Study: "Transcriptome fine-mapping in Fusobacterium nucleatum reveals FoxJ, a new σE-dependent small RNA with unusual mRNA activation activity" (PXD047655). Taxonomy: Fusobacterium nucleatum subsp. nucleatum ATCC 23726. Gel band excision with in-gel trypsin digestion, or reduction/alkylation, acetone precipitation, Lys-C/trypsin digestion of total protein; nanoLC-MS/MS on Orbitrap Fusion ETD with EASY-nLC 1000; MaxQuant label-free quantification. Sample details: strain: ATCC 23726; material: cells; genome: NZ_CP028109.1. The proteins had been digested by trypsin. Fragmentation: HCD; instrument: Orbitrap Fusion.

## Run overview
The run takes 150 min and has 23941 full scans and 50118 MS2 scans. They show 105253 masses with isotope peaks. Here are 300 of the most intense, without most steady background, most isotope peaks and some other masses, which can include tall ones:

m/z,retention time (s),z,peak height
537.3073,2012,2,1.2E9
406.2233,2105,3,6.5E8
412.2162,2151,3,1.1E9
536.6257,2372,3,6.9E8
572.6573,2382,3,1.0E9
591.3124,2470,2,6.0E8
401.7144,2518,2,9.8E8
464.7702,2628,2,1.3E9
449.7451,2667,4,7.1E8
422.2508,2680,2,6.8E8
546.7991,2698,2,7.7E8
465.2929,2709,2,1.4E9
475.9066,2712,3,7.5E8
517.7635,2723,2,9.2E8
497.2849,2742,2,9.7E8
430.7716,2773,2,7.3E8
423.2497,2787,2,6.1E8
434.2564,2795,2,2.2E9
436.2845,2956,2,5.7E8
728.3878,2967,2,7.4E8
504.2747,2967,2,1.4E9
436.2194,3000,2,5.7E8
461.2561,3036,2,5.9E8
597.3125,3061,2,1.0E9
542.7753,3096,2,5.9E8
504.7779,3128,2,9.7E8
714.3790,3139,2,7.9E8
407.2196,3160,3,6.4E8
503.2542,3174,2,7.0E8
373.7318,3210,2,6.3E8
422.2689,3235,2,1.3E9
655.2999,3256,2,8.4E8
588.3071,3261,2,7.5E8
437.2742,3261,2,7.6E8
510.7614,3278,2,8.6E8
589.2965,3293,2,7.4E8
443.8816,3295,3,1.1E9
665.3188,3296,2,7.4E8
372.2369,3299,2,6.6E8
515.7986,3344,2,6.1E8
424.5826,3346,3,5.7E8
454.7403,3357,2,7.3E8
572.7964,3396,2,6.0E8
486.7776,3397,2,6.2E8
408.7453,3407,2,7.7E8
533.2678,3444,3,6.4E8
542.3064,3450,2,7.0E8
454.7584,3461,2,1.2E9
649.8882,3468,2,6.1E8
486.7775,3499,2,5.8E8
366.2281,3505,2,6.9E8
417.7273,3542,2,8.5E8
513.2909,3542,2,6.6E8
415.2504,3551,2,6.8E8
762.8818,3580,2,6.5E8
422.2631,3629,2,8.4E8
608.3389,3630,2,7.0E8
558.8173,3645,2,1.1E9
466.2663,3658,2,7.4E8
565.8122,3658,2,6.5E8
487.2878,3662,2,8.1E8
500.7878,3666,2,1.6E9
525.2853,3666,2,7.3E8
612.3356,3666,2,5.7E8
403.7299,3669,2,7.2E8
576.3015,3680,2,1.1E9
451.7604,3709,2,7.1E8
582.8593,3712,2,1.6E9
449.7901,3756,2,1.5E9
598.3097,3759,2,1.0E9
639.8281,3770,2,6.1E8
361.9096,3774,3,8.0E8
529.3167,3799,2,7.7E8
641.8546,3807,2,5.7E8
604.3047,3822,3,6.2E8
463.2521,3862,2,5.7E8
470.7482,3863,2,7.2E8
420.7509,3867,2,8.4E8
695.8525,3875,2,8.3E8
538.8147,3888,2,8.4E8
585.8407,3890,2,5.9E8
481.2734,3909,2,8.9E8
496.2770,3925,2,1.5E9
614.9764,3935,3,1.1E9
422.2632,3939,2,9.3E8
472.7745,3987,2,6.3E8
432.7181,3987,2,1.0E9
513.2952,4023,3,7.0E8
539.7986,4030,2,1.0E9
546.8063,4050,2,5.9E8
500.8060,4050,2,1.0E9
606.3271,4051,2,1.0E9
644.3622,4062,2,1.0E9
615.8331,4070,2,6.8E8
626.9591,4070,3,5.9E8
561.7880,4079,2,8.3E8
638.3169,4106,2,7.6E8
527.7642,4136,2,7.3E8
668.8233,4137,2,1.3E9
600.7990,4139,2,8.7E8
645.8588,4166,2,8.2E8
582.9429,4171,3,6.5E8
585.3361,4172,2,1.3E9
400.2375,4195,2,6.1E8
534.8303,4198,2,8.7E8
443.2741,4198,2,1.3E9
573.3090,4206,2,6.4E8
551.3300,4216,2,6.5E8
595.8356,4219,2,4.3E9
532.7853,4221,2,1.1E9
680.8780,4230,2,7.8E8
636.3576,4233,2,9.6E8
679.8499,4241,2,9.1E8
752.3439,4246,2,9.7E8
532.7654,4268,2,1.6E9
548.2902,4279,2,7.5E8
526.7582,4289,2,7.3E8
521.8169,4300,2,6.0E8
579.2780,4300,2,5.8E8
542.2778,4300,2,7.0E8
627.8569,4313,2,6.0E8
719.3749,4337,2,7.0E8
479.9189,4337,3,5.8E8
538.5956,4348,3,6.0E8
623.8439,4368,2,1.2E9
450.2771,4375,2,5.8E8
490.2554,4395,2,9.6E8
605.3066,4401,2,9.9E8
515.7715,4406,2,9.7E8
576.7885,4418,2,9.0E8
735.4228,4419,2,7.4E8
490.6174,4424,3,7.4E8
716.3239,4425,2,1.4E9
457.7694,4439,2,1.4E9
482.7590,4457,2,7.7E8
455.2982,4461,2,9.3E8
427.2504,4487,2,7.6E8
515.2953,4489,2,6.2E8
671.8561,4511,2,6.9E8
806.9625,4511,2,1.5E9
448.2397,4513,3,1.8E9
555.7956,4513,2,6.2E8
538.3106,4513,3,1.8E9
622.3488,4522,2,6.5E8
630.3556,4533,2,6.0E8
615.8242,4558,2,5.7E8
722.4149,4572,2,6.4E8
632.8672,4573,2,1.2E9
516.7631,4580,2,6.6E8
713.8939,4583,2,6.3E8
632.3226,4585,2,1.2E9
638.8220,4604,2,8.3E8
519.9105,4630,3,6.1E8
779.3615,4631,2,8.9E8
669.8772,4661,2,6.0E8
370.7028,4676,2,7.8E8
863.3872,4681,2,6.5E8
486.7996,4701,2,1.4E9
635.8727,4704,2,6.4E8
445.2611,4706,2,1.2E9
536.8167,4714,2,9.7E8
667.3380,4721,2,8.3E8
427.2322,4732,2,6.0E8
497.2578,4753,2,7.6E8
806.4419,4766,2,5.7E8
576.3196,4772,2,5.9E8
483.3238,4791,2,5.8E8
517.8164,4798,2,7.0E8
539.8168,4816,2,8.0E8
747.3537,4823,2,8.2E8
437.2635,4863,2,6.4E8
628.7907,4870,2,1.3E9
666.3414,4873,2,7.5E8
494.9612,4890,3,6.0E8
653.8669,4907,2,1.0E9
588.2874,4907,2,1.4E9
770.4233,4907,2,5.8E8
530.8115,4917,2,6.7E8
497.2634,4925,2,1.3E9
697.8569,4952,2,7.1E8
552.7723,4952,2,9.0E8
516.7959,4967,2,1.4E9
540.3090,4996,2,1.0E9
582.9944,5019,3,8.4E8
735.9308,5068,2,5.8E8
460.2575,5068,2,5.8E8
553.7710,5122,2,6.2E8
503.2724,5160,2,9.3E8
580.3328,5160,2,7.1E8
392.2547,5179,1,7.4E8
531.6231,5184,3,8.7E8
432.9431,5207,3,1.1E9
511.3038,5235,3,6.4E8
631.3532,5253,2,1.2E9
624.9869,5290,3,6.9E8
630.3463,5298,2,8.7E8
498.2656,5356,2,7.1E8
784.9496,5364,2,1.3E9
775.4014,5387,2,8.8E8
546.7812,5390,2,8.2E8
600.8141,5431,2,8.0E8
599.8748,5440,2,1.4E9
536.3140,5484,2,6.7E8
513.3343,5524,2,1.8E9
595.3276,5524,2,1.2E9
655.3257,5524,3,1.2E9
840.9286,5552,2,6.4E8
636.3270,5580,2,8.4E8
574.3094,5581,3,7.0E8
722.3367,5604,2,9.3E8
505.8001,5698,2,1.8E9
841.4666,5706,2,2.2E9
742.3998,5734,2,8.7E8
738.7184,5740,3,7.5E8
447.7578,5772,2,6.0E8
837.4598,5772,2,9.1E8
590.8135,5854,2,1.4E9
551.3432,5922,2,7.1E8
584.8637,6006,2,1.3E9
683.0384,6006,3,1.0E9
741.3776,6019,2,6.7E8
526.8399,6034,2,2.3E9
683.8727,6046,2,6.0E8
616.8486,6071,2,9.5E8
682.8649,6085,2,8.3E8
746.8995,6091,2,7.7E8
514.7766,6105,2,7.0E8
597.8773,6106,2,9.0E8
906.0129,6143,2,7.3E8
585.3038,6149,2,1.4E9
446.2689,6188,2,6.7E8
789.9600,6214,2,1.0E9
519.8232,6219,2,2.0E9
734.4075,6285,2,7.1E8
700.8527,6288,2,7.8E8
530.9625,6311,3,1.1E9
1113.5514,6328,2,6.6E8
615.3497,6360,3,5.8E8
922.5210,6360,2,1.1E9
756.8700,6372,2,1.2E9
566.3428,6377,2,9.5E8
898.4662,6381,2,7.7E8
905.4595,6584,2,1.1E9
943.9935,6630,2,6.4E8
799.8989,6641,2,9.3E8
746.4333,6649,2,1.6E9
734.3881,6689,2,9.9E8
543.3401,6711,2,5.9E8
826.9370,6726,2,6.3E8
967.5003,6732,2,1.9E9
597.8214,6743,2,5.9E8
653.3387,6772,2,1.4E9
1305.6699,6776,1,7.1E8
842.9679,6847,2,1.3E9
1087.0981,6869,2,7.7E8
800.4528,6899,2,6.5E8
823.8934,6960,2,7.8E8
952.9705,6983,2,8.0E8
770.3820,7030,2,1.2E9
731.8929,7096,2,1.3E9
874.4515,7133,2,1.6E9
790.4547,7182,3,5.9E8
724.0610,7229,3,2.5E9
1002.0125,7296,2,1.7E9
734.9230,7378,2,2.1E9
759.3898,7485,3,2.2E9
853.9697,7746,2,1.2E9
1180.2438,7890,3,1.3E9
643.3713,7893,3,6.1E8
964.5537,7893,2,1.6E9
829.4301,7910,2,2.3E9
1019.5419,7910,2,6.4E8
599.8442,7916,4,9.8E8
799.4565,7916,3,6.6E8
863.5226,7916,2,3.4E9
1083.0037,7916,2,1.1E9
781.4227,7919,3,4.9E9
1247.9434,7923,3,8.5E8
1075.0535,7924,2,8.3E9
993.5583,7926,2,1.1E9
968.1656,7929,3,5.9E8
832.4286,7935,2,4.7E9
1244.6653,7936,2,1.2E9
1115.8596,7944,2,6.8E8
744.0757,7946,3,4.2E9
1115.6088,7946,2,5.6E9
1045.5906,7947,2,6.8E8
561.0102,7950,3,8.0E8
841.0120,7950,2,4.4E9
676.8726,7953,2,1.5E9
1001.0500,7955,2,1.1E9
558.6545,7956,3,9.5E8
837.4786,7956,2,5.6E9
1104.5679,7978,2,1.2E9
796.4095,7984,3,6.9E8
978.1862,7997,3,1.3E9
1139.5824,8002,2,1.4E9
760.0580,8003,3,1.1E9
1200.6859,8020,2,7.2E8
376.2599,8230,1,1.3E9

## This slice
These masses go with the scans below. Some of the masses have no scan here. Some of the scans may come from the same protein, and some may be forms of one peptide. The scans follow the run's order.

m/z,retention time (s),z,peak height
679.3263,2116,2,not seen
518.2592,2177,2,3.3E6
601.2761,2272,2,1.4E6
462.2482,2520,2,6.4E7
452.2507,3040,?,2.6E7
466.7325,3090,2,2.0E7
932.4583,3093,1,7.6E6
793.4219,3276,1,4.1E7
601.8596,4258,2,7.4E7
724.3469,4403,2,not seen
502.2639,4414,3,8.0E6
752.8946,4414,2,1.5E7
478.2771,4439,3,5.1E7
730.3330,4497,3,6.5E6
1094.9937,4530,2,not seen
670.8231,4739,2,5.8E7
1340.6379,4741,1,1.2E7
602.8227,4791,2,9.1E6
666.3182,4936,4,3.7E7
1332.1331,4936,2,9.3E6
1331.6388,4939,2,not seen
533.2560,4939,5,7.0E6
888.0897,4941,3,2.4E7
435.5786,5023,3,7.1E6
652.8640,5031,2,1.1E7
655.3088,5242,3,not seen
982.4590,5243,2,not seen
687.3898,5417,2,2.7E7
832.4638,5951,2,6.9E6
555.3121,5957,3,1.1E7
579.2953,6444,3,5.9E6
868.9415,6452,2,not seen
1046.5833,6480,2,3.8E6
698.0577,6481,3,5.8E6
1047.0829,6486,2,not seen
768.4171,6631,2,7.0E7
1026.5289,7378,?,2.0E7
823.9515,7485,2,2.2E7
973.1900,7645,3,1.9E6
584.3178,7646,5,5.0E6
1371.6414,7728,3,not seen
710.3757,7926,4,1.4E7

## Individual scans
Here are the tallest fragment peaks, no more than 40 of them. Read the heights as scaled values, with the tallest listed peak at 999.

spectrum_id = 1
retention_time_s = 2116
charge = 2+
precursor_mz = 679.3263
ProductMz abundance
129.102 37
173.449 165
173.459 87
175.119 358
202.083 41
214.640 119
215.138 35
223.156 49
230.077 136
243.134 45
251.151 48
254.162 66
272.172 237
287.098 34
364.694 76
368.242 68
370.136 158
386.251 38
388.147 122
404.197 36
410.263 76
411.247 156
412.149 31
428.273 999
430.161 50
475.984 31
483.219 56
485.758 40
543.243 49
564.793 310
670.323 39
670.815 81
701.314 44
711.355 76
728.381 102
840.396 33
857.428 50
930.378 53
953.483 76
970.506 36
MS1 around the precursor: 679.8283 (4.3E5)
What each peak is: y1 = 175.119 | a2 = 202.083 | int(TL) = 215.138 | b2 = 230.077 | int(LE) = 243.134 | int(PR) = 254.162 | b3 = 287.098 | y7(2+) = 364.694 | b4-H2O = 370.136 | b4 = 388.147 | y3-H2O = 410.263 | y3-NH3 = 411.247 | y3 = 428.273 | b5-H2O = 483.219 | y9(2+) = 485.758 | y11(2+) = 564.793 | parent-H2O(2+) = 670.323 | parent-NH3(2+) = 670.815 | y7-NH3 = 711.355 | y7 = 728.381 | y8-NH3 = 840.396 | y8 = 857.428 | b10 = 930.378 | y9-NH3 = 953.483 | y9 = 970.506
Proposed peptide: NDGTLEGGADPRR 99%

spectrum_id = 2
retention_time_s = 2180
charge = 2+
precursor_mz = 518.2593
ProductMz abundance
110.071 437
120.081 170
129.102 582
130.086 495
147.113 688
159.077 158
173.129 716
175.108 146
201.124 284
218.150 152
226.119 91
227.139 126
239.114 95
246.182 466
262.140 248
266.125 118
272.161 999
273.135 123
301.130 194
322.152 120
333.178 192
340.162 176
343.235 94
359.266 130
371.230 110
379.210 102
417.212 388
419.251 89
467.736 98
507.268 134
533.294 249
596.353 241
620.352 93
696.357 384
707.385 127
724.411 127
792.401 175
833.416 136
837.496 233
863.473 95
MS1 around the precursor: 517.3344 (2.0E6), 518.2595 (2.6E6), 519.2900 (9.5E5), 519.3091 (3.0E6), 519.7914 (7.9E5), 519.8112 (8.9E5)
What each peak is: imm(H) = 110.071 | y1-H2O = 129.102 | y1-NH3 = 130.086 | y1 = 147.113 | a2 = 175.108 | y2 = 262.140 | int(SIA) = 272.161 | b3-H2O = 322.152 | y3 = 333.178 | b3 = 340.162 | y7(2+) = 417.212 | y8(2+) = 467.736 | y5 = 533.294 | y6 = 696.357 | y7 = 833.416
Proposed peptide: TTHYSIADK 99%

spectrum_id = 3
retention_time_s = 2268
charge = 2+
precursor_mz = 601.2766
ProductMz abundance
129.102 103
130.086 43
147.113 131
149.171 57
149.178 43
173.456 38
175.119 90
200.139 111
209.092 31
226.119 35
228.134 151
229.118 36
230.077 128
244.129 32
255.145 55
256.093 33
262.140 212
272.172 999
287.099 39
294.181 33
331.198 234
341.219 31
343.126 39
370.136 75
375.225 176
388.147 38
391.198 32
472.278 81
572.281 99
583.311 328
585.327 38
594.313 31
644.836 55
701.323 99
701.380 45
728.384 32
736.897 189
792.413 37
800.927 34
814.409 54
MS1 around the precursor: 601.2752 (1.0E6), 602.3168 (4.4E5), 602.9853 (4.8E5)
Relative to scan 1, this peptide measures about 156.10 Da lighter. Recurring here: scan 1's b2, b3, b4 and y1. Moved by the same mass: scan 1's y3 to 272.172 (y2 here), y7 to 572.281 (y6 here), y8 to 701.323 (y7 here), y9 to 814.409 (y8 here).
What each peak is: y1 = 175.119 | b2 = 230.077 | y2-NH3 = 255.145 | y2 = 272.172 | b3 = 287.099 | b4-H2O = 370.136 | b4 = 388.147 | y6 = 572.281 | y7 = 701.323 | y8 = 814.409
Proposed peptide: NDGTLEGGADPR 99%

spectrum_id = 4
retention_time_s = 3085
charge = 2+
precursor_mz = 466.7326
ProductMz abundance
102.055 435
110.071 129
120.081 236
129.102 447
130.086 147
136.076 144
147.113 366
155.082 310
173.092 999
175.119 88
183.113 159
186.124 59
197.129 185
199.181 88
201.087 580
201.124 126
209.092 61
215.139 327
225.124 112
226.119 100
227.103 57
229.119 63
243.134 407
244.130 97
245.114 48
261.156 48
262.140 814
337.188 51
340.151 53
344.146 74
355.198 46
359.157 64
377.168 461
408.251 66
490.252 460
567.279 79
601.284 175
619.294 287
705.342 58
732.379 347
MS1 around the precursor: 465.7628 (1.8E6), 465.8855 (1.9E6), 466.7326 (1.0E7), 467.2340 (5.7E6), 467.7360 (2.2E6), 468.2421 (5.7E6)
What each peak is: imm(E) = 102.055 | y1-H2O = 129.102 | y1-NH3 = 130.086 | y1 = 147.113 | a2 = 173.092 | b2 = 201.087 | int(LD-CO) = 201.124 | int(EL-CO) = 215.139 | int(EL-H2O) = 225.124 | int(LD) = 229.119 | int(EL) = 243.134 | y2-H2O = 244.130 | y2-NH3 = 245.114 | y2 = 262.140 | int(LDD) = 344.146 | y3-H2O = 359.157 | y3 = 377.168 | y4 = 490.252 | y5-H2O = 601.284 | y5 = 619.294 | y6 = 732.379
Proposed peptide: AELELDDK 99%

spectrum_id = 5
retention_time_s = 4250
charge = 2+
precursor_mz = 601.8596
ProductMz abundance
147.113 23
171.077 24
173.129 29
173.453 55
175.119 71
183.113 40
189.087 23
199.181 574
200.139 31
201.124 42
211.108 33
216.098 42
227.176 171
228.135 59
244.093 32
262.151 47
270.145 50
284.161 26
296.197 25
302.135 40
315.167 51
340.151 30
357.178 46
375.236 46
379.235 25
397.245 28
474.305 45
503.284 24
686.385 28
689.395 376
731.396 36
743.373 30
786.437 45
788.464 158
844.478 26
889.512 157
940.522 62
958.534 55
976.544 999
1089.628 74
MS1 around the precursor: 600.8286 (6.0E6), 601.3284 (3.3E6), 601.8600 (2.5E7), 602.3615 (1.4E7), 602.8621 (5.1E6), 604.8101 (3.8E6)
What each peak is: int(ST-H2O) = 171.077 | int(IS-CO) = 173.129 | y1 = 175.119 | int(IS-H2O) = 183.113 | int(ST) = 189.087 | a2 = 199.181 | int(QV-CO) = 200.139 | int(IS) = 201.124 | int(SQ) = 216.098 | b2 = 227.176 | int(QV) = 228.135 | y2 = 262.151 | b3-H2O = 296.197 | int(VSQ) = 315.167 | y3 = 375.236 | b4-H2O = 397.245 | y4 = 474.305 | y6 = 689.395 | y7 = 788.464 | y8 = 889.512 | y9-H2O = 958.534 | y9 = 976.544 | y10 = 1089.628
Proposed peptide: IISTVSQVISR 99%

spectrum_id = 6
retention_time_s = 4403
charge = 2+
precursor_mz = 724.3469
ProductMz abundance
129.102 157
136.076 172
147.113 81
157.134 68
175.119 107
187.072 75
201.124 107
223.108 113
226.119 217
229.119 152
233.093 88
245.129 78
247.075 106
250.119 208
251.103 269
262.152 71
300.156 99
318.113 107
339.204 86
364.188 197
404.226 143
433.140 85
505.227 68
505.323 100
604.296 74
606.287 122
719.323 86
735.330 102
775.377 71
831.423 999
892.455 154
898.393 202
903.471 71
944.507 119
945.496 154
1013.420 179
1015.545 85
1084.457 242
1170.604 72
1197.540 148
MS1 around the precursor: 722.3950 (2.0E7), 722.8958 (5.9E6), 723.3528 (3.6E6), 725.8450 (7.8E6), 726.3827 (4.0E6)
What each peak is: y1 = 175.119 | b2 = 187.072 | y2 = 262.152 | int(DAL) = 300.156 | b3 = 318.113 | b4 = 433.140 | y7 = 831.423 | y8 = 944.507 | y9 = 1015.545
Proposed peptide: ADMDALPITEESR 90%

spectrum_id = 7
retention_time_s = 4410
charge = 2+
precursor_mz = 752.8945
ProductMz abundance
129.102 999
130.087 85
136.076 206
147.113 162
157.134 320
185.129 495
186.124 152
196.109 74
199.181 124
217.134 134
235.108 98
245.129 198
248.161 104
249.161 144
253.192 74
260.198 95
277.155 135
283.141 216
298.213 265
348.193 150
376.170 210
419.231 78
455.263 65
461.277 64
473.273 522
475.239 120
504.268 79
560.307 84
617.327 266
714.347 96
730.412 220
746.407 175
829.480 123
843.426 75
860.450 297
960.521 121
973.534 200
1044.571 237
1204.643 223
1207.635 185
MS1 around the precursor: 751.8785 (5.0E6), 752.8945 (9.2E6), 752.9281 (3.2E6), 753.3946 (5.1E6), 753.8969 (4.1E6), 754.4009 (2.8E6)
What each peak is: y1-H2O = 129.102 | y1-NH3 = 130.087 | y1 = 147.113 | y2 = 248.161 | b3-H2O = 283.141 | int(PFM) = 376.170 | y5-H2O = 455.263 | y5 = 473.273 | int(PFMV) = 475.239 | y6 = 560.307 | y7 = 617.327 | y8 = 730.412 | y9 = 829.480 | y10 = 960.521 | y12 = 1204.643
Proposed peptide: DGKPFMVLGSPGATK 99%
Likely also present: ALLYAINGGKDELK (2+), giving b2 = 185.129 | y2 = 260.198 | b3 = 298.213 | b4 = 461.277 | y4 = 504.268 | y7 = 746.407 | y8 = 860.450 | y9 = 973.534 | y10 = 1044.571 | y11 = 1207.635

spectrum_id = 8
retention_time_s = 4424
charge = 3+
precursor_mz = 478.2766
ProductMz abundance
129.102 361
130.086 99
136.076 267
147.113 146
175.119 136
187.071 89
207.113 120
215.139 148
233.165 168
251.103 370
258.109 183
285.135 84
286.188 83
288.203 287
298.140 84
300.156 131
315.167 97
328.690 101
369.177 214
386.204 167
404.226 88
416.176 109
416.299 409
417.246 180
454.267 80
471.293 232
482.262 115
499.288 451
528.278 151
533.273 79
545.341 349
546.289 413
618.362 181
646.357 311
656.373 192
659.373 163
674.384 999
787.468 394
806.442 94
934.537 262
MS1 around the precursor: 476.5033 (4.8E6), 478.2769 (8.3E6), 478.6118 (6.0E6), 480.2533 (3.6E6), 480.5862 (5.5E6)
What each peak is: y1-H2O = 129.102 | y1-NH3 = 130.086 | y1 = 147.113 | int(AD) = 187.071 | int(ADA) = 258.109 | y2-NH3 = 286.188 | b3-NH3 = 298.140 | int(DAI) = 300.156 | b3 = 315.167 | y5-H2O(2+) = 328.690 | b4-NH3 = 369.177 | b4 = 386.204 | y3 = 416.299 | a5 = 471.293 | b5-NH3 = 482.262 | b5 = 499.288 | int(EELR) = 528.278 | y4 = 545.341 | a6 = 618.362 | b6 = 646.357 | y5-H2O = 656.373 | y5 = 674.384 | y6 = 787.468 | y7 = 934.537
Proposed peptide: KADAIFIEELRK 99%

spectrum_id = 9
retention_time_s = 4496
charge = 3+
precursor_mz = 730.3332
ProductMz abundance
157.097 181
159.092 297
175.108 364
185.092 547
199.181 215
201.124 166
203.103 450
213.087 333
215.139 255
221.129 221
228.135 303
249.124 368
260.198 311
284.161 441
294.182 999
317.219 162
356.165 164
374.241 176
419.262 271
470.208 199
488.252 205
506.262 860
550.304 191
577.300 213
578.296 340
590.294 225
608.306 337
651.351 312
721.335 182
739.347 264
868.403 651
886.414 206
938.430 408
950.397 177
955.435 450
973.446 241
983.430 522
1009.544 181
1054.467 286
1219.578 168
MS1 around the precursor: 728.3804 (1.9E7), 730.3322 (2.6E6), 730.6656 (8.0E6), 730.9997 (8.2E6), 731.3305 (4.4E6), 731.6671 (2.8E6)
What each peak is: imm(W) = 159.092 | a2 = 175.108 | b2-H2O = 185.092 | b2 = 203.103 | b3-H2O = 284.161 | y2 = 294.182 | b4 = 488.252 | y4 = 506.262 | y5 = 577.300 | y8 = 938.430
Proposed peptide: TTVWMSHGDHVTEMAPDFK 90%
Likely also present: EIVHEMFSYADGC[Carbamidomethyl]TMSGKK (3+), giving y4 = 419.262 | y5 = 550.304 | b5 = 608.306 | y6 = 651.351 | b6 = 739.347 | y8 = 868.403 | b7 = 886.414 | b8 = 973.446 | y9 = 983.430 | y10 = 1054.467

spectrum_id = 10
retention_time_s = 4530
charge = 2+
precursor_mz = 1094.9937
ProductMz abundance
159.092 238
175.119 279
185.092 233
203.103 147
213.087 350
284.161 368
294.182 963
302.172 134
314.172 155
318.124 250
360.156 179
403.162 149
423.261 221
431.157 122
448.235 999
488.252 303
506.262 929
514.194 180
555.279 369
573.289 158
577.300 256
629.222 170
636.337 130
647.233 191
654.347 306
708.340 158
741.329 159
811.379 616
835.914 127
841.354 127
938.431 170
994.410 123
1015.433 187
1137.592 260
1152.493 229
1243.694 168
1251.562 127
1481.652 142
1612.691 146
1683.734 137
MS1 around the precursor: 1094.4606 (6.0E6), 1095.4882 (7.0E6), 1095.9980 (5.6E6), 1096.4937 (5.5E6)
The same neutral mass as scan 9, at another charge. Shared peaks include that scan's b2, b4, y2, y4, y5 and y8.
What each peak is: imm(W) = 159.092 | b2-H2O = 185.092 | b2 = 203.103 | int(PD) = 213.087 | b3-H2O = 284.161 | y2 = 294.182 | b3 = 302.172 | int(PDF) = 360.156 | b4 = 488.252 | y4 = 506.262 | y5 = 577.300 | y6 = 708.340 | b13(2+) = 741.329 | y8 = 938.431 | b9 = 1015.433 | b10 = 1152.493 | b11 = 1251.562 | b13 = 1481.652 | b14 = 1612.691 | b15 = 1683.734
Proposed peptide: TTVWMSHGDHVTEMAPDFK 99%

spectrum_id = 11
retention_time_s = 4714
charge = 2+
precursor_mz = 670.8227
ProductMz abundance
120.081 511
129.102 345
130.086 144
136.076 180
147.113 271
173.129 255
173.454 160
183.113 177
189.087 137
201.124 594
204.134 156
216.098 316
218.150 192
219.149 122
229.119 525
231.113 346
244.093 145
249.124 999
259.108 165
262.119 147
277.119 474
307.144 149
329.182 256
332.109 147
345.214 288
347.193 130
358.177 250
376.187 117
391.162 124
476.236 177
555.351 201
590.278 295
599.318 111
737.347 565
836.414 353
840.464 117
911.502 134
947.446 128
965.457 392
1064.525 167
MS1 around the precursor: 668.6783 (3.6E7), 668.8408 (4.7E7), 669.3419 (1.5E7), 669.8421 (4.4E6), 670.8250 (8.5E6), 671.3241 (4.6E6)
What each peak is: imm(F) = 120.081 | y1-H2O = 129.102 | y1-NH3 = 130.086 | y1 = 147.113 | y2-NH3 = 201.124 | int(NE-CO) = 216.098 | y2 = 218.150 | int(VE) = 229.119 | int(NE) = 244.093 | a2 = 249.124 | b2-H2O = 259.108 | int(FN) = 262.119 | b2 = 277.119 | y3-H2O = 329.182 | y3 = 347.193 | b3-H2O = 358.177 | b3 = 376.187 | int(FNE) = 391.162 | y4 = 476.236 | y5 = 590.278 | y6 = 737.347 | y7 = 836.414 | y8-H2O = 947.446 | y8 = 965.457 | y9 = 1064.525
Proposed peptide: EFVEVFNEEAK 99%

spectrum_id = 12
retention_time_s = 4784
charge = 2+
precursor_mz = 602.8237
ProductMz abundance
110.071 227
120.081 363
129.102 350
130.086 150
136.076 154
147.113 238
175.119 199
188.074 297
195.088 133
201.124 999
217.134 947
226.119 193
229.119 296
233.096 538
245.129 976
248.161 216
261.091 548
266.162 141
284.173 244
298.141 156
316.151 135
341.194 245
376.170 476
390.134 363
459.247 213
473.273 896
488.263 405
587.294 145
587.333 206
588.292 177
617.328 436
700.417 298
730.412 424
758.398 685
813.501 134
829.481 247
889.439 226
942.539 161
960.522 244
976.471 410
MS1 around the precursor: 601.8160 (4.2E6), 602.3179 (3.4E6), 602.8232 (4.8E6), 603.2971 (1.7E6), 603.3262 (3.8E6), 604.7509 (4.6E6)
Compared with scan 7, this peptide measures about 300.14 Da lighter. Shared peaks include scan 7's y1, y2, y5, y7, y8, y9 and y10.
What each peak is: imm(F) = 120.081 | y1-H2O = 129.102 | y1-NH3 = 130.086 | y1 = 147.113 | a2 = 217.134 | int(PGA) = 226.119 | b2 = 245.129 | y2 = 248.161 | b3 = 376.170 | y5 = 473.273 | y7 = 617.328 | y8 = 730.412 | y9 = 829.481 | y10 = 960.522
Proposed peptide: PFMVLGSPGATK 99%

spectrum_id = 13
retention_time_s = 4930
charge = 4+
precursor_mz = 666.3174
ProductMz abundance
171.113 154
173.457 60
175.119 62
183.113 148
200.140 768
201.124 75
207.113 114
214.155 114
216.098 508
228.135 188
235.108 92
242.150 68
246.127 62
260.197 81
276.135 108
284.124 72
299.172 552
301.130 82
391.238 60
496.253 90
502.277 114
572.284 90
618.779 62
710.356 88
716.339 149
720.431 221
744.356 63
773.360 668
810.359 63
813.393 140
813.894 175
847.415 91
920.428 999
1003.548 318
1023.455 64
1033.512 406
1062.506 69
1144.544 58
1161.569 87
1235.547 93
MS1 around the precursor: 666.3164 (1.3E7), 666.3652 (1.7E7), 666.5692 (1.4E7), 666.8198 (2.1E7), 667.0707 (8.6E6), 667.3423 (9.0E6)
What each peak is: a2 = 200.140 | b2 = 228.135 | y2 = 260.197 | y3 = 391.238 | y6 = 710.356 | y14(2+) = 813.393 | y14(2+) M+1 = 813.894 | y7 = 847.415 | y9 = 1062.506
Proposed peptide: NIYAFQYHPEVTHSQHGFDMLK 90%

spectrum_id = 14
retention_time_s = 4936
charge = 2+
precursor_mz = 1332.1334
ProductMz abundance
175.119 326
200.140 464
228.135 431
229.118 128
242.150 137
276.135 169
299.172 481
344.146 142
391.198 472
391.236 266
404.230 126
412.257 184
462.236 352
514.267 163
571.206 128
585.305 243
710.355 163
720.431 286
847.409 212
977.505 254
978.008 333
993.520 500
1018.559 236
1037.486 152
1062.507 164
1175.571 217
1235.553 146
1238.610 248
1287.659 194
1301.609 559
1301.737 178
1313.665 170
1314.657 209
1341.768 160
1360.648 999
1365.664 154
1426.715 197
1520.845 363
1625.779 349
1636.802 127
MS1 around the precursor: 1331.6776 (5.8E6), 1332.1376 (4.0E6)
What each peak is: a2 = 200.140 | b2 = 228.135 | b3 = 391.198 | y3 = 391.236 | b4 = 462.236 | y6 = 710.355 | y7 = 847.409 | b8 = 1037.486 | y9 = 1062.507 | y14 = 1625.779
Proposed peptide: NIYAFQYHPEVTHSQHGFDMLK at M+1 90%

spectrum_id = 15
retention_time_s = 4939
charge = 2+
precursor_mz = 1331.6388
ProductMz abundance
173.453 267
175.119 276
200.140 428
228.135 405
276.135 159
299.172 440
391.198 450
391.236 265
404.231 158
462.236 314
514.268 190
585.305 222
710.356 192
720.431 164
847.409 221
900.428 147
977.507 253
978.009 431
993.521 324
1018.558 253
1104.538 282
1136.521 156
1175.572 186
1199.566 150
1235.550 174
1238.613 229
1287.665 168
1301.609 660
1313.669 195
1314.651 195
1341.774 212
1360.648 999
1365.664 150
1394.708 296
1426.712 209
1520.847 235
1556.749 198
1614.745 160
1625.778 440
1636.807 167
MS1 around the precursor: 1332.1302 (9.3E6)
Same neutral mass as scan 13, in a different charge state and at about the same time. The peaks in common include that scan's b2, y3, y6 and y7.
What each peak is: a2 = 200.140 | b2 = 228.135 | b3 = 391.198 | y3 = 391.236 | b4 = 462.236 | y6 = 710.356 | y7 = 847.409 | b7 = 900.428 | b19(2+) = 1136.521 | y10 = 1199.566 | y14 = 1625.778
Proposed peptide: NIYAFQYHPEVTHSQHGFDMLK 90%

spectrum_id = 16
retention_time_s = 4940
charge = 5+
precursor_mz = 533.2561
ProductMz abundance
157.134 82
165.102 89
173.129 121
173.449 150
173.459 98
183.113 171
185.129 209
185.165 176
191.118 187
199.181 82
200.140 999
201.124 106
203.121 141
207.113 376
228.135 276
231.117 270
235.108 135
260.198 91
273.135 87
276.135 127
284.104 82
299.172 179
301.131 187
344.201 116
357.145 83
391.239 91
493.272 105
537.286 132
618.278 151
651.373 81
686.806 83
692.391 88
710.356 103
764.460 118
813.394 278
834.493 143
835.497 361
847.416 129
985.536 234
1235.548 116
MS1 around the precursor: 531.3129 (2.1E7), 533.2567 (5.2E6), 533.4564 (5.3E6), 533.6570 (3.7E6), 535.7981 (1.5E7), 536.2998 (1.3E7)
The same neutral mass as scan 13, in a different charge state and at about the same time. Recurring here: that scan's b2, y2, y3, y6, y7 and y14(2+).
What each peak is: a2 = 200.140 | b2 = 228.135 | y2 = 260.198 | y3 = 391.239 | y6 = 710.356 | y14(2+) = 813.394 | y7 = 847.416
Proposed peptide: NIYAFQYHPEVTHSQHGFDMLK 90%

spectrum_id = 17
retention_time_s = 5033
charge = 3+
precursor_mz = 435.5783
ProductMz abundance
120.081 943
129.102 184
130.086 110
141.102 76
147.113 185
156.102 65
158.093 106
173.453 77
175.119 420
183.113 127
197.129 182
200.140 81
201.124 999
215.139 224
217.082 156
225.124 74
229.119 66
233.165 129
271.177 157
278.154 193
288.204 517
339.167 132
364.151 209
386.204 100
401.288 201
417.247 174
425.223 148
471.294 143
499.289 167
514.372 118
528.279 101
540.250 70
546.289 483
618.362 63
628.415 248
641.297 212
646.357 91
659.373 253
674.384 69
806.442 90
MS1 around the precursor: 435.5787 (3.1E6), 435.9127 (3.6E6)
Against scan 8, the neutral mass is about 128.09 Da lighter. The peaks in common include scan 8's b4, b5 and b6. Moved by the same mass: that scan's y3 to 288.204 (y2 here), y4 to 417.247 (y3 here), y5 to 546.289 (y4 here), y6 to 659.373 (y5 here), y7 to 806.442 (y6 here).
What each peak is: imm(F) = 120.081 | y1-NH3 = 158.093 | y1 = 175.119 | b2-NH3 = 183.113 | b2 = 200.140 | y2-NH3 = 271.177 | y2 = 288.204 | b4 = 386.204 | y3 = 417.247 | a5 = 471.294 | b5 = 499.289 | y4-H2O = 528.279 | y4 = 546.289 | a6 = 618.362 | b6 = 646.357 | y5 = 659.373 | y6 = 806.442
Proposed peptide: KADAIFIEELR 99%

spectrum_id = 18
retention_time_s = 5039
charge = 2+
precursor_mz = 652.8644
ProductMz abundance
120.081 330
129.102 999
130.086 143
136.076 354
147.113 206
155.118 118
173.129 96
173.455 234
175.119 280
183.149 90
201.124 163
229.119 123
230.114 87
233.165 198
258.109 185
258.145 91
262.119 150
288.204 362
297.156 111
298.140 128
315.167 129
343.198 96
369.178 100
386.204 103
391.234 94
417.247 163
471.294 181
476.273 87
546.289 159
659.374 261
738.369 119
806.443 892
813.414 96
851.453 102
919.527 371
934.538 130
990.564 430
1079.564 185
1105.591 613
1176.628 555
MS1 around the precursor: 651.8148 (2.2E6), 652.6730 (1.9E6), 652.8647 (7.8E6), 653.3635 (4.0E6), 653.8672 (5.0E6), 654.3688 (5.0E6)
The same neutral mass as scan 17, in a different charge state and at about the same time. The peaks in common include scan 17's b4, y1, y2, y3, y4, y5 and y6.
What each peak is: imm(F) = 120.081 | y1 = 175.119 | int(ADA) = 258.109 | y2 = 288.204 | b3-H2O = 297.156 | b3-NH3 = 298.140 | b3 = 315.167 | b4-NH3 = 369.178 | b4 = 386.204 | y3 = 417.247 | y4 = 546.289 | y5 = 659.374 | y6 = 806.443 | y7 = 919.527 | y8 = 990.564 | y9 = 1105.591 | y10 = 1176.628
Proposed peptide: KADAIFIEELR 99%

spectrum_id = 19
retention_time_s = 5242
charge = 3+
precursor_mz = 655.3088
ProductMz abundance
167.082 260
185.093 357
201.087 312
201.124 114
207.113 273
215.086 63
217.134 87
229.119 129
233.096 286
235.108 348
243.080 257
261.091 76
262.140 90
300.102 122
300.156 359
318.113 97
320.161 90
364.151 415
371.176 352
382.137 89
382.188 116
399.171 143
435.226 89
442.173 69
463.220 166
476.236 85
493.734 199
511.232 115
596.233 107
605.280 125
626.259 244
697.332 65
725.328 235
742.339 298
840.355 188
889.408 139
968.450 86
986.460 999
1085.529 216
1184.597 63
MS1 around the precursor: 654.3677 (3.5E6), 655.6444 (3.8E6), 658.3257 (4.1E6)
What each peak is: int(AE) = 201.087 | int(EV-CO) = 201.124 | int(YA-CO) = 207.113 | int(EV) = 229.119 | a2 = 233.096 | int(YA) = 235.108 | b2-H2O = 243.080 | b2 = 261.091 | y2 = 262.140 | b3-H2O = 300.102 | int(AEV) = 300.156 | b3 = 318.113 | int(GVY) = 320.161 | int(YAE) = 364.151 | int(HED) = 382.137 | int(PFH) = 382.188 | b4-H2O = 399.171 | int(VYAE) = 463.220 | y4 = 476.236 | y8(2+) = 493.734 | int(PFHE) = 511.232 | y5 = 605.280 | int(PFHED) = 626.259 | int(PFHEDV) = 725.328 | y6 = 742.339 | y7 = 889.408 | y8-H2O = 968.450 | y8 = 986.460 | y9 = 1085.529 | y10 = 1184.597
Proposed peptide: EMGVYAEVVPFHEDVDK 99%

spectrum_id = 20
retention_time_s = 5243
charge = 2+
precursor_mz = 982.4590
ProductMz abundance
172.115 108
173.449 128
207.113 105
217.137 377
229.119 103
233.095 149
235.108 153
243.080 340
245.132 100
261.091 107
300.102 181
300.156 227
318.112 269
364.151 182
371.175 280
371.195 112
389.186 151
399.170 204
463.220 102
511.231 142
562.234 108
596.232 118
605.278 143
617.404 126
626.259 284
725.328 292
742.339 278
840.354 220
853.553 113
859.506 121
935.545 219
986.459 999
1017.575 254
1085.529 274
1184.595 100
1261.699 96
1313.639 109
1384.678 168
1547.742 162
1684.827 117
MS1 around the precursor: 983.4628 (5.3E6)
Same neutral mass as scan 19, in a different charge state and at about the same time. Shared peaks include scan 19's b2, b3, y5, y6, y8, y9 and y10.
What each peak is: int(YA-CO) = 207.113 | int(EV) = 229.119 | a2 = 233.095 | int(YA) = 235.108 | b2-H2O = 243.080 | b2 = 261.091 | b3-H2O = 300.102 | int(AEV) = 300.156 | b3 = 318.112 | int(YAE) = 364.151 | b4-H2O = 399.170 | int(VYAE) = 463.220 | int(PFHE) = 511.231 | b5-H2O = 562.234 | y5 = 605.278 | int(PFHED) = 626.259 | int(PFHEDV) = 725.328 | y6 = 742.339 | y8 = 986.459 | y9 = 1085.529 | y10 = 1184.595 | y11 = 1313.639 | y12 = 1384.678 | y13 = 1547.742
Proposed peptide: EMGVYAEVVPFHEDVDK 99%

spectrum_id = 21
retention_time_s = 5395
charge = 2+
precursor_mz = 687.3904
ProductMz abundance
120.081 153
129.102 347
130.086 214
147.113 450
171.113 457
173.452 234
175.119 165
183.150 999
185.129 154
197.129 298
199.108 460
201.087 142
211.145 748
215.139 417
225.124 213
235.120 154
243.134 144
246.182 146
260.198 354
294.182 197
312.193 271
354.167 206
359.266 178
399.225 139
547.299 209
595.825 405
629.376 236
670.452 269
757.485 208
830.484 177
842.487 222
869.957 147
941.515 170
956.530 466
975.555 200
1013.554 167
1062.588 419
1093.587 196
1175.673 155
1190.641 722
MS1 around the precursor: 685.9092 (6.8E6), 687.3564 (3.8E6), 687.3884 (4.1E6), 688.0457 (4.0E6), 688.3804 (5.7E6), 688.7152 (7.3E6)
What each peak is: y1-H2O = 129.102 | y1-NH3 = 130.086 | y1 = 147.113 | a2 = 171.113 | b2 = 199.108 | y2 = 260.198 | b3-H2O = 294.182 | b3 = 312.193 | y3 = 359.266 | b4 = 399.225 | y6 = 670.452 | y7 = 757.485 | y9 = 975.555 | y10 = 1062.588 | y11 = 1175.673
Proposed peptide: TPLSSMSPTIVLK 99%
Likely also present: LPIFSGSGLPHNNVAAQIAR (3+), giving y1 = 175.119 | b2 = 211.145 | y6 = 629.376 | y8 = 842.487 | y9 = 956.530 | y10 = 1093.587 | y11 = 1190.641

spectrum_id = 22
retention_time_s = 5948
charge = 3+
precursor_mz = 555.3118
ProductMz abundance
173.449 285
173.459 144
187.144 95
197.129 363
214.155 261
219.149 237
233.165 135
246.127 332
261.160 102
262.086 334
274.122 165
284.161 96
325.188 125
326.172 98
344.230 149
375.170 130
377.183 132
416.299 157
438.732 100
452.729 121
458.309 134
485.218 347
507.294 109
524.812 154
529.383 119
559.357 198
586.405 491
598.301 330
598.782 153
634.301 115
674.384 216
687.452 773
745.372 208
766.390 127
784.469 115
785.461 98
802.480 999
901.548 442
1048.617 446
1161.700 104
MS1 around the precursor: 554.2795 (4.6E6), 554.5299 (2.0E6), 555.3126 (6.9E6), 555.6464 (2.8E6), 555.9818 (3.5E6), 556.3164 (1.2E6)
What each peak is: a2 = 214.155 | int(IF-CO) = 233.165 | int(C[Carbamidomethyl]I-CO) = 246.127 | int(IF) = 261.160 | int(TC[Carbamidomethyl]) = 262.086 | int(C[Carbamidomethyl]I) = 274.122 | b3-H2O = 325.188 | b3-NH3 = 326.172 | y6(2+) = 344.230 | int(LTC[Carbamidomethyl]) = 375.170 | y3 = 416.299 | b4-H2O = 485.218 | y9(2+) = 524.812 | y4 = 529.383 | y5 = 586.405 | b5-H2O = 598.301 | y6 = 687.452 | b6-H2O = 745.372 | y7-H2O = 784.469 | y7 = 802.480 | y8 = 901.548 | y9 = 1048.617 | y10 = 1161.700
Proposed peptide: QLTC[Carbamidomethyl]IFVDTGLLRK 99%

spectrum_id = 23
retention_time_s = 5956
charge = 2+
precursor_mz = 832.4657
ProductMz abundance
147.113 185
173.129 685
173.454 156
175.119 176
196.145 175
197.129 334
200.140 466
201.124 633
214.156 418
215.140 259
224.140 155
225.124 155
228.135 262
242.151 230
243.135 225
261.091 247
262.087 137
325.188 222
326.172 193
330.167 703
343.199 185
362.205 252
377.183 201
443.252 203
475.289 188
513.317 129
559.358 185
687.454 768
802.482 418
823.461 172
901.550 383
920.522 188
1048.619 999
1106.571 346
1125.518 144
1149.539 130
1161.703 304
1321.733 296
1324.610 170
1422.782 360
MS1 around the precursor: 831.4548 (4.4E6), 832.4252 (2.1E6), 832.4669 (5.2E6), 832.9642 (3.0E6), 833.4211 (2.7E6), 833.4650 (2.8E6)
Same neutral mass as scan 22, at another charge and at about the same time. Recurring here: scan 22's y6, y7, y8, y9 and y10.
What each peak is: y1 = 147.113 | int(LT-H2O) = 197.129 | a2 = 214.156 | int(LT) = 215.140 | b2-H2O = 224.140 | b2-NH3 = 225.124 | b2 = 242.151 | int(TC[Carbamidomethyl]) = 262.087 | b3-H2O = 325.188 | b3-NH3 = 326.172 | b3 = 343.199 | y6 = 687.454 | y7 = 802.482 | parent-H2O(2+) = 823.461 | y8 = 901.550 | y9 = 1048.619 | y10 = 1161.703 | y11 = 1321.733 | y12 = 1422.782
Proposed peptide: QLTC[Carbamidomethyl]IFVDTGLLRK 99%
Likely also present: SIELITDTSNILSQK (2+), giving b2 = 201.124 | b3 = 330.167 | y3 = 362.205 | b4 = 443.252 | y4 = 475.289 | y10 = 1106.571

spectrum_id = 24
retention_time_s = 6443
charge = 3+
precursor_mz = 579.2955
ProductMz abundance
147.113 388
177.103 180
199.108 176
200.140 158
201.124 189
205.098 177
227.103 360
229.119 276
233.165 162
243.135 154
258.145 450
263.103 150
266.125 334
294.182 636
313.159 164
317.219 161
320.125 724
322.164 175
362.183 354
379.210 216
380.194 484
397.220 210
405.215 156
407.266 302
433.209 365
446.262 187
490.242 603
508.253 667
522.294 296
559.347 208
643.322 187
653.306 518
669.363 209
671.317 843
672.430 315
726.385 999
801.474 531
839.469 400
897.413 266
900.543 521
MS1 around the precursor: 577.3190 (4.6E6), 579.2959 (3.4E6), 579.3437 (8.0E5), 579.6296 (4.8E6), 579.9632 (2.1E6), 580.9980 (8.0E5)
What each peak is: y1 = 147.113 | int(GF-CO) = 177.103 | int(PE-CO) = 199.108 | int(DL-CO) = 201.124 | int(GF) = 205.098 | int(PE) = 227.103 | int(DL) = 229.119 | b2 = 243.135 | int(FD) = 263.103 | int(HQ) = 266.125 | y2 = 294.182 | int(GFD) = 320.125 | b3-H2O = 362.183 | int(LHQ) = 379.210 | b3 = 380.194 | y3 = 407.266 | int(LGFD) = 433.209 | b4-H2O = 490.242 | b4 = 508.253 | y4 = 522.294 | a5 = 643.322 | b5-H2O = 653.306 | y5 = 669.363 | b5 = 671.317 | y6 = 726.385 | y7 = 839.469 | b7 = 897.413
Proposed peptide: ELHQYPELGFDLFK 99%

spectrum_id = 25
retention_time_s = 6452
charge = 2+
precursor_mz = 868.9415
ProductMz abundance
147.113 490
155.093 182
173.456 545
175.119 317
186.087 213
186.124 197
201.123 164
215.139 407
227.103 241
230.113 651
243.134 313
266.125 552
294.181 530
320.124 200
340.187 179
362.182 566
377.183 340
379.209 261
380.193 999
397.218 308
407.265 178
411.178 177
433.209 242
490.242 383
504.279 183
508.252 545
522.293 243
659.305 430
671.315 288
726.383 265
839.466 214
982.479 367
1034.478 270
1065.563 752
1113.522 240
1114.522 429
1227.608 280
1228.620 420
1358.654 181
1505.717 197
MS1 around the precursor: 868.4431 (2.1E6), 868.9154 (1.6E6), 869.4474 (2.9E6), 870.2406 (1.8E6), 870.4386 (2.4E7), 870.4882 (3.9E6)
What each peak is: y1 = 147.113 | a2 = 215.139 | int(PE) = 227.103 | b2 = 243.134 | int(HQ) = 266.125 | y2 = 294.181 | int(GFD) = 320.124 | int(PEL) = 340.187 | b3-H2O = 362.182 | int(LHQ) = 379.209 | b3 = 380.193 | y3 = 407.265 | int(LGFD) = 433.209 | b4-H2O = 490.242 | y4-H2O = 504.279 | b4 = 508.252 | y4 = 522.293 | int(PELGFD) = 659.305 | b5 = 671.315 | y6 = 726.383 | y7 = 839.466 | y9 = 1065.563 | y10 = 1228.620
Proposed peptide: ELHQYPELGFDLFK at M+1 99%

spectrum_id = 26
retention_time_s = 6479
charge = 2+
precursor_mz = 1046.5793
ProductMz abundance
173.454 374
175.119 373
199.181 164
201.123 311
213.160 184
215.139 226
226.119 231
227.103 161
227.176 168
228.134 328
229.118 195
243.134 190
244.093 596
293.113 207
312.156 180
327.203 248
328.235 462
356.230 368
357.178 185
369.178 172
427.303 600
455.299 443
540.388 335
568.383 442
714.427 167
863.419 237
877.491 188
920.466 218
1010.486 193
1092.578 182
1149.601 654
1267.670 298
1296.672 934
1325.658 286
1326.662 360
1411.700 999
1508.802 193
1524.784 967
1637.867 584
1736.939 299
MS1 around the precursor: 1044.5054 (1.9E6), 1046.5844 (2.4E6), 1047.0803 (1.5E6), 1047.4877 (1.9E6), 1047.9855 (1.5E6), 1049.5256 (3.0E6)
What each peak is: y1 = 175.119 | int(IL-CO) = 199.181 | int(LD-CO) = 201.123 | int(IV) = 213.160 | b3-NH3 = 226.119 | int(IL) = 227.176 | int(GGI) = 228.134 | int(LD) = 229.118 | int(GGIV) = 327.203 | a4 = 328.235 | b4 = 356.230 | a5 = 427.303 | b5 = 455.299 | a6 = 540.388 | b6 = 568.383 | y6 = 714.427 | y7 = 877.491 | y9 = 1092.578 | y10 = 1149.601 | y11 = 1296.672 | y12 = 1411.700 | y13 = 1524.784 | y14 = 1637.867 | y15 = 1736.939
Proposed peptide: KGGIVILDFGSQYNQLIAR 99%

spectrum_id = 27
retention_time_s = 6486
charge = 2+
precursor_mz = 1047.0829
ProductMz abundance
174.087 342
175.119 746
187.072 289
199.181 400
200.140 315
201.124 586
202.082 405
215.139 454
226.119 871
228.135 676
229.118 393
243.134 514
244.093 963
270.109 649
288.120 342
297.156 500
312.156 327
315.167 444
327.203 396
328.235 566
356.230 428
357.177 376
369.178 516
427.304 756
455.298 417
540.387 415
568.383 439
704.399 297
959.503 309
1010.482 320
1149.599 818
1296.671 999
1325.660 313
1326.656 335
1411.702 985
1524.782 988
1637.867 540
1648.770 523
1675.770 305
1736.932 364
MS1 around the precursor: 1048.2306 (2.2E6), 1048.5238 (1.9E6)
What each peak is: y1 = 175.119 | b3-NH3 = 226.119 | int(GGI) = 228.135 | int(GGIV) = 327.203 | a4 = 328.235 | b4 = 356.230 | a5 = 427.304 | b5 = 455.298 | a6 = 540.387 | b6 = 568.383 | y10 = 1149.599 | y11 = 1296.671 | y12 = 1411.702 | y13 = 1524.782 | y14 = 1637.867 | y15 = 1736.932
Proposed peptide: KGGIVILDFGSQYNQLIAR at M+1 90%

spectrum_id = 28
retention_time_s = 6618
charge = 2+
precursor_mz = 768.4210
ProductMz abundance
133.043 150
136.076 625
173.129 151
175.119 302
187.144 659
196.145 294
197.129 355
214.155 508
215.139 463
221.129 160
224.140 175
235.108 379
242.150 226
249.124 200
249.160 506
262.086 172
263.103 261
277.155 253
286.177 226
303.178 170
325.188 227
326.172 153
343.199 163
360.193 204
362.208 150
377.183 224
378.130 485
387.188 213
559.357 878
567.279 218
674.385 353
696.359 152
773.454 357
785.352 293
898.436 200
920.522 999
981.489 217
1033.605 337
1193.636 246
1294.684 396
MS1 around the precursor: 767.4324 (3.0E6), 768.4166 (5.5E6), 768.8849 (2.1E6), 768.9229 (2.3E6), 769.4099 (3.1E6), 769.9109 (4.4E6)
Compared with scan 22, the neutral mass is about 128.09 Da lighter. Moved by the same mass: scan 22's y6 to 559.357 (y5 here), y7 to 674.385 (y6 here), y8 to 773.454 (y7 here), y9 to 920.522 (y8 here), y10 to 1033.605 (y9 here).
What each peak is: imm(C(cam)) = 133.043 | y1 = 175.119 | int(LT-CO) = 187.144 | int(LT-H2O) = 197.129 | a2 = 214.155 | int(LT) = 215.139 | b2-H2O = 224.140 | b2 = 242.150 | int(TC[Carbamidomethyl]) = 262.086 | b3-H2O = 325.188 | b3-NH3 = 326.172 | b3 = 343.199 | int(DTGL) = 387.188 | y5 = 559.357 | y6 = 674.385 | y7 = 773.454 | y8 = 920.522 | y9 = 1033.605 | y10 = 1193.636 | y11 = 1294.684
Proposed peptide: QLTC[Carbamidomethyl]IFVDTGLLR 90%

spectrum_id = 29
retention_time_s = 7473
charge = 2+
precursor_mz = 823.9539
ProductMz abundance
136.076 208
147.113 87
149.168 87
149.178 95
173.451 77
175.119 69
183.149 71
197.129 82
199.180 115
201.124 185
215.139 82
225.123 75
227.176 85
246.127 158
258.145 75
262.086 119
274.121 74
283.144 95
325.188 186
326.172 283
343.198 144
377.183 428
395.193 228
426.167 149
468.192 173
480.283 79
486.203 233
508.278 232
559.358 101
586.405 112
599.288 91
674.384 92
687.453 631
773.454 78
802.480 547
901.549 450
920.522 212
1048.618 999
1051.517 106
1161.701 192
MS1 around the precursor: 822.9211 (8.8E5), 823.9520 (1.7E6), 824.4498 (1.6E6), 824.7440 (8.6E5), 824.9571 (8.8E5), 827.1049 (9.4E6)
Relative to scan 22, the neutral mass is about 17.02 Da lighter. Shared peaks include scan 22's y5, y6, y7, y8, y9 and y10.
What each peak is: y1 = 147.113 | a2 = 197.129 | int(LL-CO) = 199.180 | int(LT) = 215.139 | b2 = 225.123 | int(LL) = 227.176 | int(C[Carbamidomethyl]I-CO) = 246.127 | int(TC[Carbamidomethyl]) = 262.086 | int(C[Carbamidomethyl]I) = 274.121 | b3 = 326.172 | b4-H2O = 468.192 | b4 = 486.203 | y5 = 586.405 | b5 = 599.288 | y6 = 687.453 | y7 = 802.480 | y8 = 901.549 | y9 = 1048.618 | y10 = 1161.701
Proposed peptide: [Gln->pyro-Glu]-QLTC[Carbamidomethyl]IFVDTGLLRK 99%

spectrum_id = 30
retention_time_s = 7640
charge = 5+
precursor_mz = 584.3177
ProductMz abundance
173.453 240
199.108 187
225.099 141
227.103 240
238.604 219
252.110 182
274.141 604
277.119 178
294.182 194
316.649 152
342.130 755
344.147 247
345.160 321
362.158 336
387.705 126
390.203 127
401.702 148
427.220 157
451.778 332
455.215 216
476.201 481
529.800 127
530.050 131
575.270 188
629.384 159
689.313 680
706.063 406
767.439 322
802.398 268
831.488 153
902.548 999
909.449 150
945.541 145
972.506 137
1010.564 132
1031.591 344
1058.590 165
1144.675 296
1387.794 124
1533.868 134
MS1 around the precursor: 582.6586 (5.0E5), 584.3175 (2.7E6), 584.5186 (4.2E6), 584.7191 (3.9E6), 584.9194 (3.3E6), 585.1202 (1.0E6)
What each peak is: int(PE-CO) = 199.108 | b2 = 225.099 | int(PE) = 227.103 | b4(2+) = 238.604 | int(HN) = 252.110 | int(FE) = 277.119 | y2 = 294.182 | b6(2+) = 316.649 | int(PED) = 342.130 | b3-H2O = 344.147 | b7(2+) = 345.160 | b3 = 362.158 | int(FEL) = 390.203 | b8(2+) = 401.702 | y7(2+) = 451.778 | int(LPED) = 455.215 | b4 = 476.201 | b5 = 575.270 | y10(2+) = 629.384 | b7 = 689.313 | y17(3+) = 706.063 | y12(2+) = 767.439 | b8 = 802.398 | y13(2+) = 831.488 | y7 = 902.548 | y15(2+) = 945.541 | y8 = 1031.591 | y17(2+) = 1058.590 | y9 = 1144.675 | y12 = 1533.868
Proposed peptide: SHHNVGGLPEDLKFELLEPLRELFK 99%

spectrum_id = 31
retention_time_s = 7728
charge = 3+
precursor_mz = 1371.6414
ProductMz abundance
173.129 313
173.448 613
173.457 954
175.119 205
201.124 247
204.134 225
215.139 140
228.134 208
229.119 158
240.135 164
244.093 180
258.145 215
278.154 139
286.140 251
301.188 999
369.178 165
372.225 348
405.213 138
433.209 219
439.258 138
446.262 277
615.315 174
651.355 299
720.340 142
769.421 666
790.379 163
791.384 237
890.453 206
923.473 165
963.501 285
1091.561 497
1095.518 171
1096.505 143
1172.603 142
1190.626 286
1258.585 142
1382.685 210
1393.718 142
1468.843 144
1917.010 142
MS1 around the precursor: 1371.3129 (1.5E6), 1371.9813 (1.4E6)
What each peak is: a2 = 173.129 | b2 = 201.124 | y2 = 204.134 | int(VGA) = 228.134 | int(SVA-H2O) = 240.135 | int(SVA) = 258.145 | int(N[Deamidated]GL) = 286.140 | y3 = 301.188 | y4 = 372.225 | int(N[Deamidated]GLF) = 433.209 | b6-H2O = 615.315 | y8 = 769.421 | y10 = 963.501 | y12 = 1091.561 | y13 = 1190.626
Proposed peptide: TVN[Deamidated]GLFGNSVVVDGYGFVMNNEMDDFVVGAGHPNSVAPGK at M+1 40%; alternatively TVNGLFGNSVVVDGYGFVMNN[Deamidated]EMDDFVVGAGHPNSVAPGK at M+1 5%; alternatively TVNGLFGNSVVVDGYGFVMN[Deamidated]NEMDDFVVGAGHPNSVAPGK at M+1 5%

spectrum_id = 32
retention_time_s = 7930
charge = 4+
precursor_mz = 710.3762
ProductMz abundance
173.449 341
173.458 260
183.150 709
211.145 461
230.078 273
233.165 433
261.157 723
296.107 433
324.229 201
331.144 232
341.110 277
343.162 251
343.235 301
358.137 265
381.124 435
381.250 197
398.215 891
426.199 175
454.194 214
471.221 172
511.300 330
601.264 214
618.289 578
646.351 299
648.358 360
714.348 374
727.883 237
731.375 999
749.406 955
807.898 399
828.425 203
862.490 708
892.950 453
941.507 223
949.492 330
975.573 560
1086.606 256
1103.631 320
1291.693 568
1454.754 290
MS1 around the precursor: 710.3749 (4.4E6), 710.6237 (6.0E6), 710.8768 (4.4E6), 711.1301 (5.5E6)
What each peak is: int(IP-CO) = 183.150 | int(IP) = 211.145 | int(N[Deamidated]N) = 230.078 | a2 = 233.165 | b2 = 261.157 | int(IPI) = 324.229 | int(GLC[Carbamidomethyl]) = 331.144 | int(N[Deamidated]NI) = 343.162 | int(QN[Deamidated]N) = 358.137 | int(C[Carbamidomethyl]YG) = 381.124 | int(PILG) = 381.250 | y4 = 398.215 | int(QN[Deamidated]NI) = 471.221 | y5 = 511.300 | b5-NH3 = 601.264 | b5 = 618.289 | y12(2+) = 646.351 | y6 = 648.358 | b6-NH3 = 714.348 | y13(2+) = 727.883 | b6 = 731.375 | y7 = 749.406 | y14(2+) = 807.898 | b7 = 828.425 | y8 = 862.490 | y16(2+) = 892.950 | b8 = 941.507 | y17(2+) = 949.492 | y9 = 975.573 | y10-NH3 = 1086.606 | y10 = 1103.631 | y12 = 1291.693 | y13 = 1454.754
Proposed peptide: LFQN[Deamidated]NIPILGLC[Carbamidomethyl]YGMQLITHLHGGK 50%; alternatively LFQNN[Deamidated]IPILGLC[Carbamidomethyl]YGMQLITHLHGGK 40%; alternatively LFQ[Deamidated]NNIPILGLC[Carbamidomethyl]YGMQLITHLHGGK 5%

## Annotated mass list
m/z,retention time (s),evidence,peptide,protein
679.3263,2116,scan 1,NDGTLEGGADPRR,ggt
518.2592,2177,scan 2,TTHYSIADK,ggt
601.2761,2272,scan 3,NDGTLEGGADPR,ggt
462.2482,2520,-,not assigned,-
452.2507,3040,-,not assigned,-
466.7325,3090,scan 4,AELELDDK,guaA
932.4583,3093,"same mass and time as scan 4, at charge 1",AELELDDK,guaA
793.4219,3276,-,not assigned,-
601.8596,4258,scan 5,IISTVSQVISR,ggt
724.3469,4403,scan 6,ADMDALPITEESR,Amidohydrolase (D5RAJ9)
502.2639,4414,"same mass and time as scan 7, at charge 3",DGKPFMVLGSPGATK,ggt
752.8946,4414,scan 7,DGKPFMVLGSPGATK,ggt
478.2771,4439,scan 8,KADAIFIEELRK,a variant or close relative of guaA
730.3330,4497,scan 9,TTVWMSHGDHVTEMAPDFK,guaA
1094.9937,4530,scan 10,TTVWMSHGDHVTEMAPDFK,guaA
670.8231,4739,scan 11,EFVEVFNEEAK,guaA
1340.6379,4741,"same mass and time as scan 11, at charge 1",EFVEVFNEEAK,guaA
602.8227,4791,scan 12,PFMVLGSPGATK,ggt
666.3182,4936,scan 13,NIYAFQYHPEVTHSQHGFDMLK,guaA
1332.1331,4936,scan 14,NIYAFQYHPEVTHSQHGFDMLK at M+1,guaA
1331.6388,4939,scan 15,NIYAFQYHPEVTHSQHGFDMLK,guaA
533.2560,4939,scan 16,NIYAFQYHPEVTHSQHGFDMLK,guaA
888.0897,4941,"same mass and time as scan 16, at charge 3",NIYAFQYHPEVTHSQHGFDMLK,guaA
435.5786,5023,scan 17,KADAIFIEELR,a variant or close relative of guaA
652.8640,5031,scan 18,KADAIFIEELR,a variant or close relative of guaA
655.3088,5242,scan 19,EMGVYAEVVPFHEDVDK,guaA
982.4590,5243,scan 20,EMGVYAEVVPFHEDVDK,guaA
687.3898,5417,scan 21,TPLSSMSPTIVLK,ggt
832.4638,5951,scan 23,QLTC[Carbamidomethyl]IFVDTGLLRK,guaA
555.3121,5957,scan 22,QLTC[Carbamidomethyl]IFVDTGLLRK,guaA
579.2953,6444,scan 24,ELHQYPELGFDLFK,Amidohydrolase (D5RAJ9)
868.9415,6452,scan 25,ELHQYPELGFDLFK at M+1,Amidohydrolase (D5RAJ9)
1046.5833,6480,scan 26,KGGIVILDFGSQYNQLIAR,guaA
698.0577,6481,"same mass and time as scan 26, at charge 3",KGGIVILDFGSQYNQLIAR,guaA
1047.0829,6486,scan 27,KGGIVILDFGSQYNQLIAR at M+1,guaA
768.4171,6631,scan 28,QLTC[Carbamidomethyl]IFVDTGLLR,guaA
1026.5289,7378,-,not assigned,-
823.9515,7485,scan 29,[Gln->pyro-Glu]-QLTC[Carbamidomethyl]IFVDTGLLRK,guaA
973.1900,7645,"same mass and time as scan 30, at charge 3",SHHNVGGLPEDLKFELLEPLRELFK,guaA
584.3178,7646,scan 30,SHHNVGGLPEDLKFELLEPLRELFK,guaA
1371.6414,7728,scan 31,TVN[Deamidated]GLFGNSVVVDGYGFVMNNEMDDFVVGAGHPNSVAPGK at M+1 (only a guess),"ggt, if the peptide is right"
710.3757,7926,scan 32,LFQN[Deamidated]NIPILGLC[Carbamidomethyl]YGMQLITHLHGGK (site uncertain),guaA

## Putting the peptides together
- Scans 1, 2, 3, 5, 7, 12 and 21: 7 peptides of Glutathione hydrolase proenzyme (ggt, D5REI2). These scans cover residues 398-406, 456-494 and 560-572 of its 579 residues. Scan 31 may belong here too.
- Scans 4, 8, 9, 10, 11, 13, 14, 15, 16, 17, 18, 19, 20, 22, 23, 26, 27, 28, 29, 30 and 32: 12 peptides of GMP synthase [glutamine-hydrolyzing] (guaA, Q8RDR4) or of its close relatives.
- Scans 6, 24 and 25: 2 peptides of Amidohydrolase (HMPREF0397_0234, D5RAJ9). These scans cover residues 22-35 and 77-89 of its 393 residues.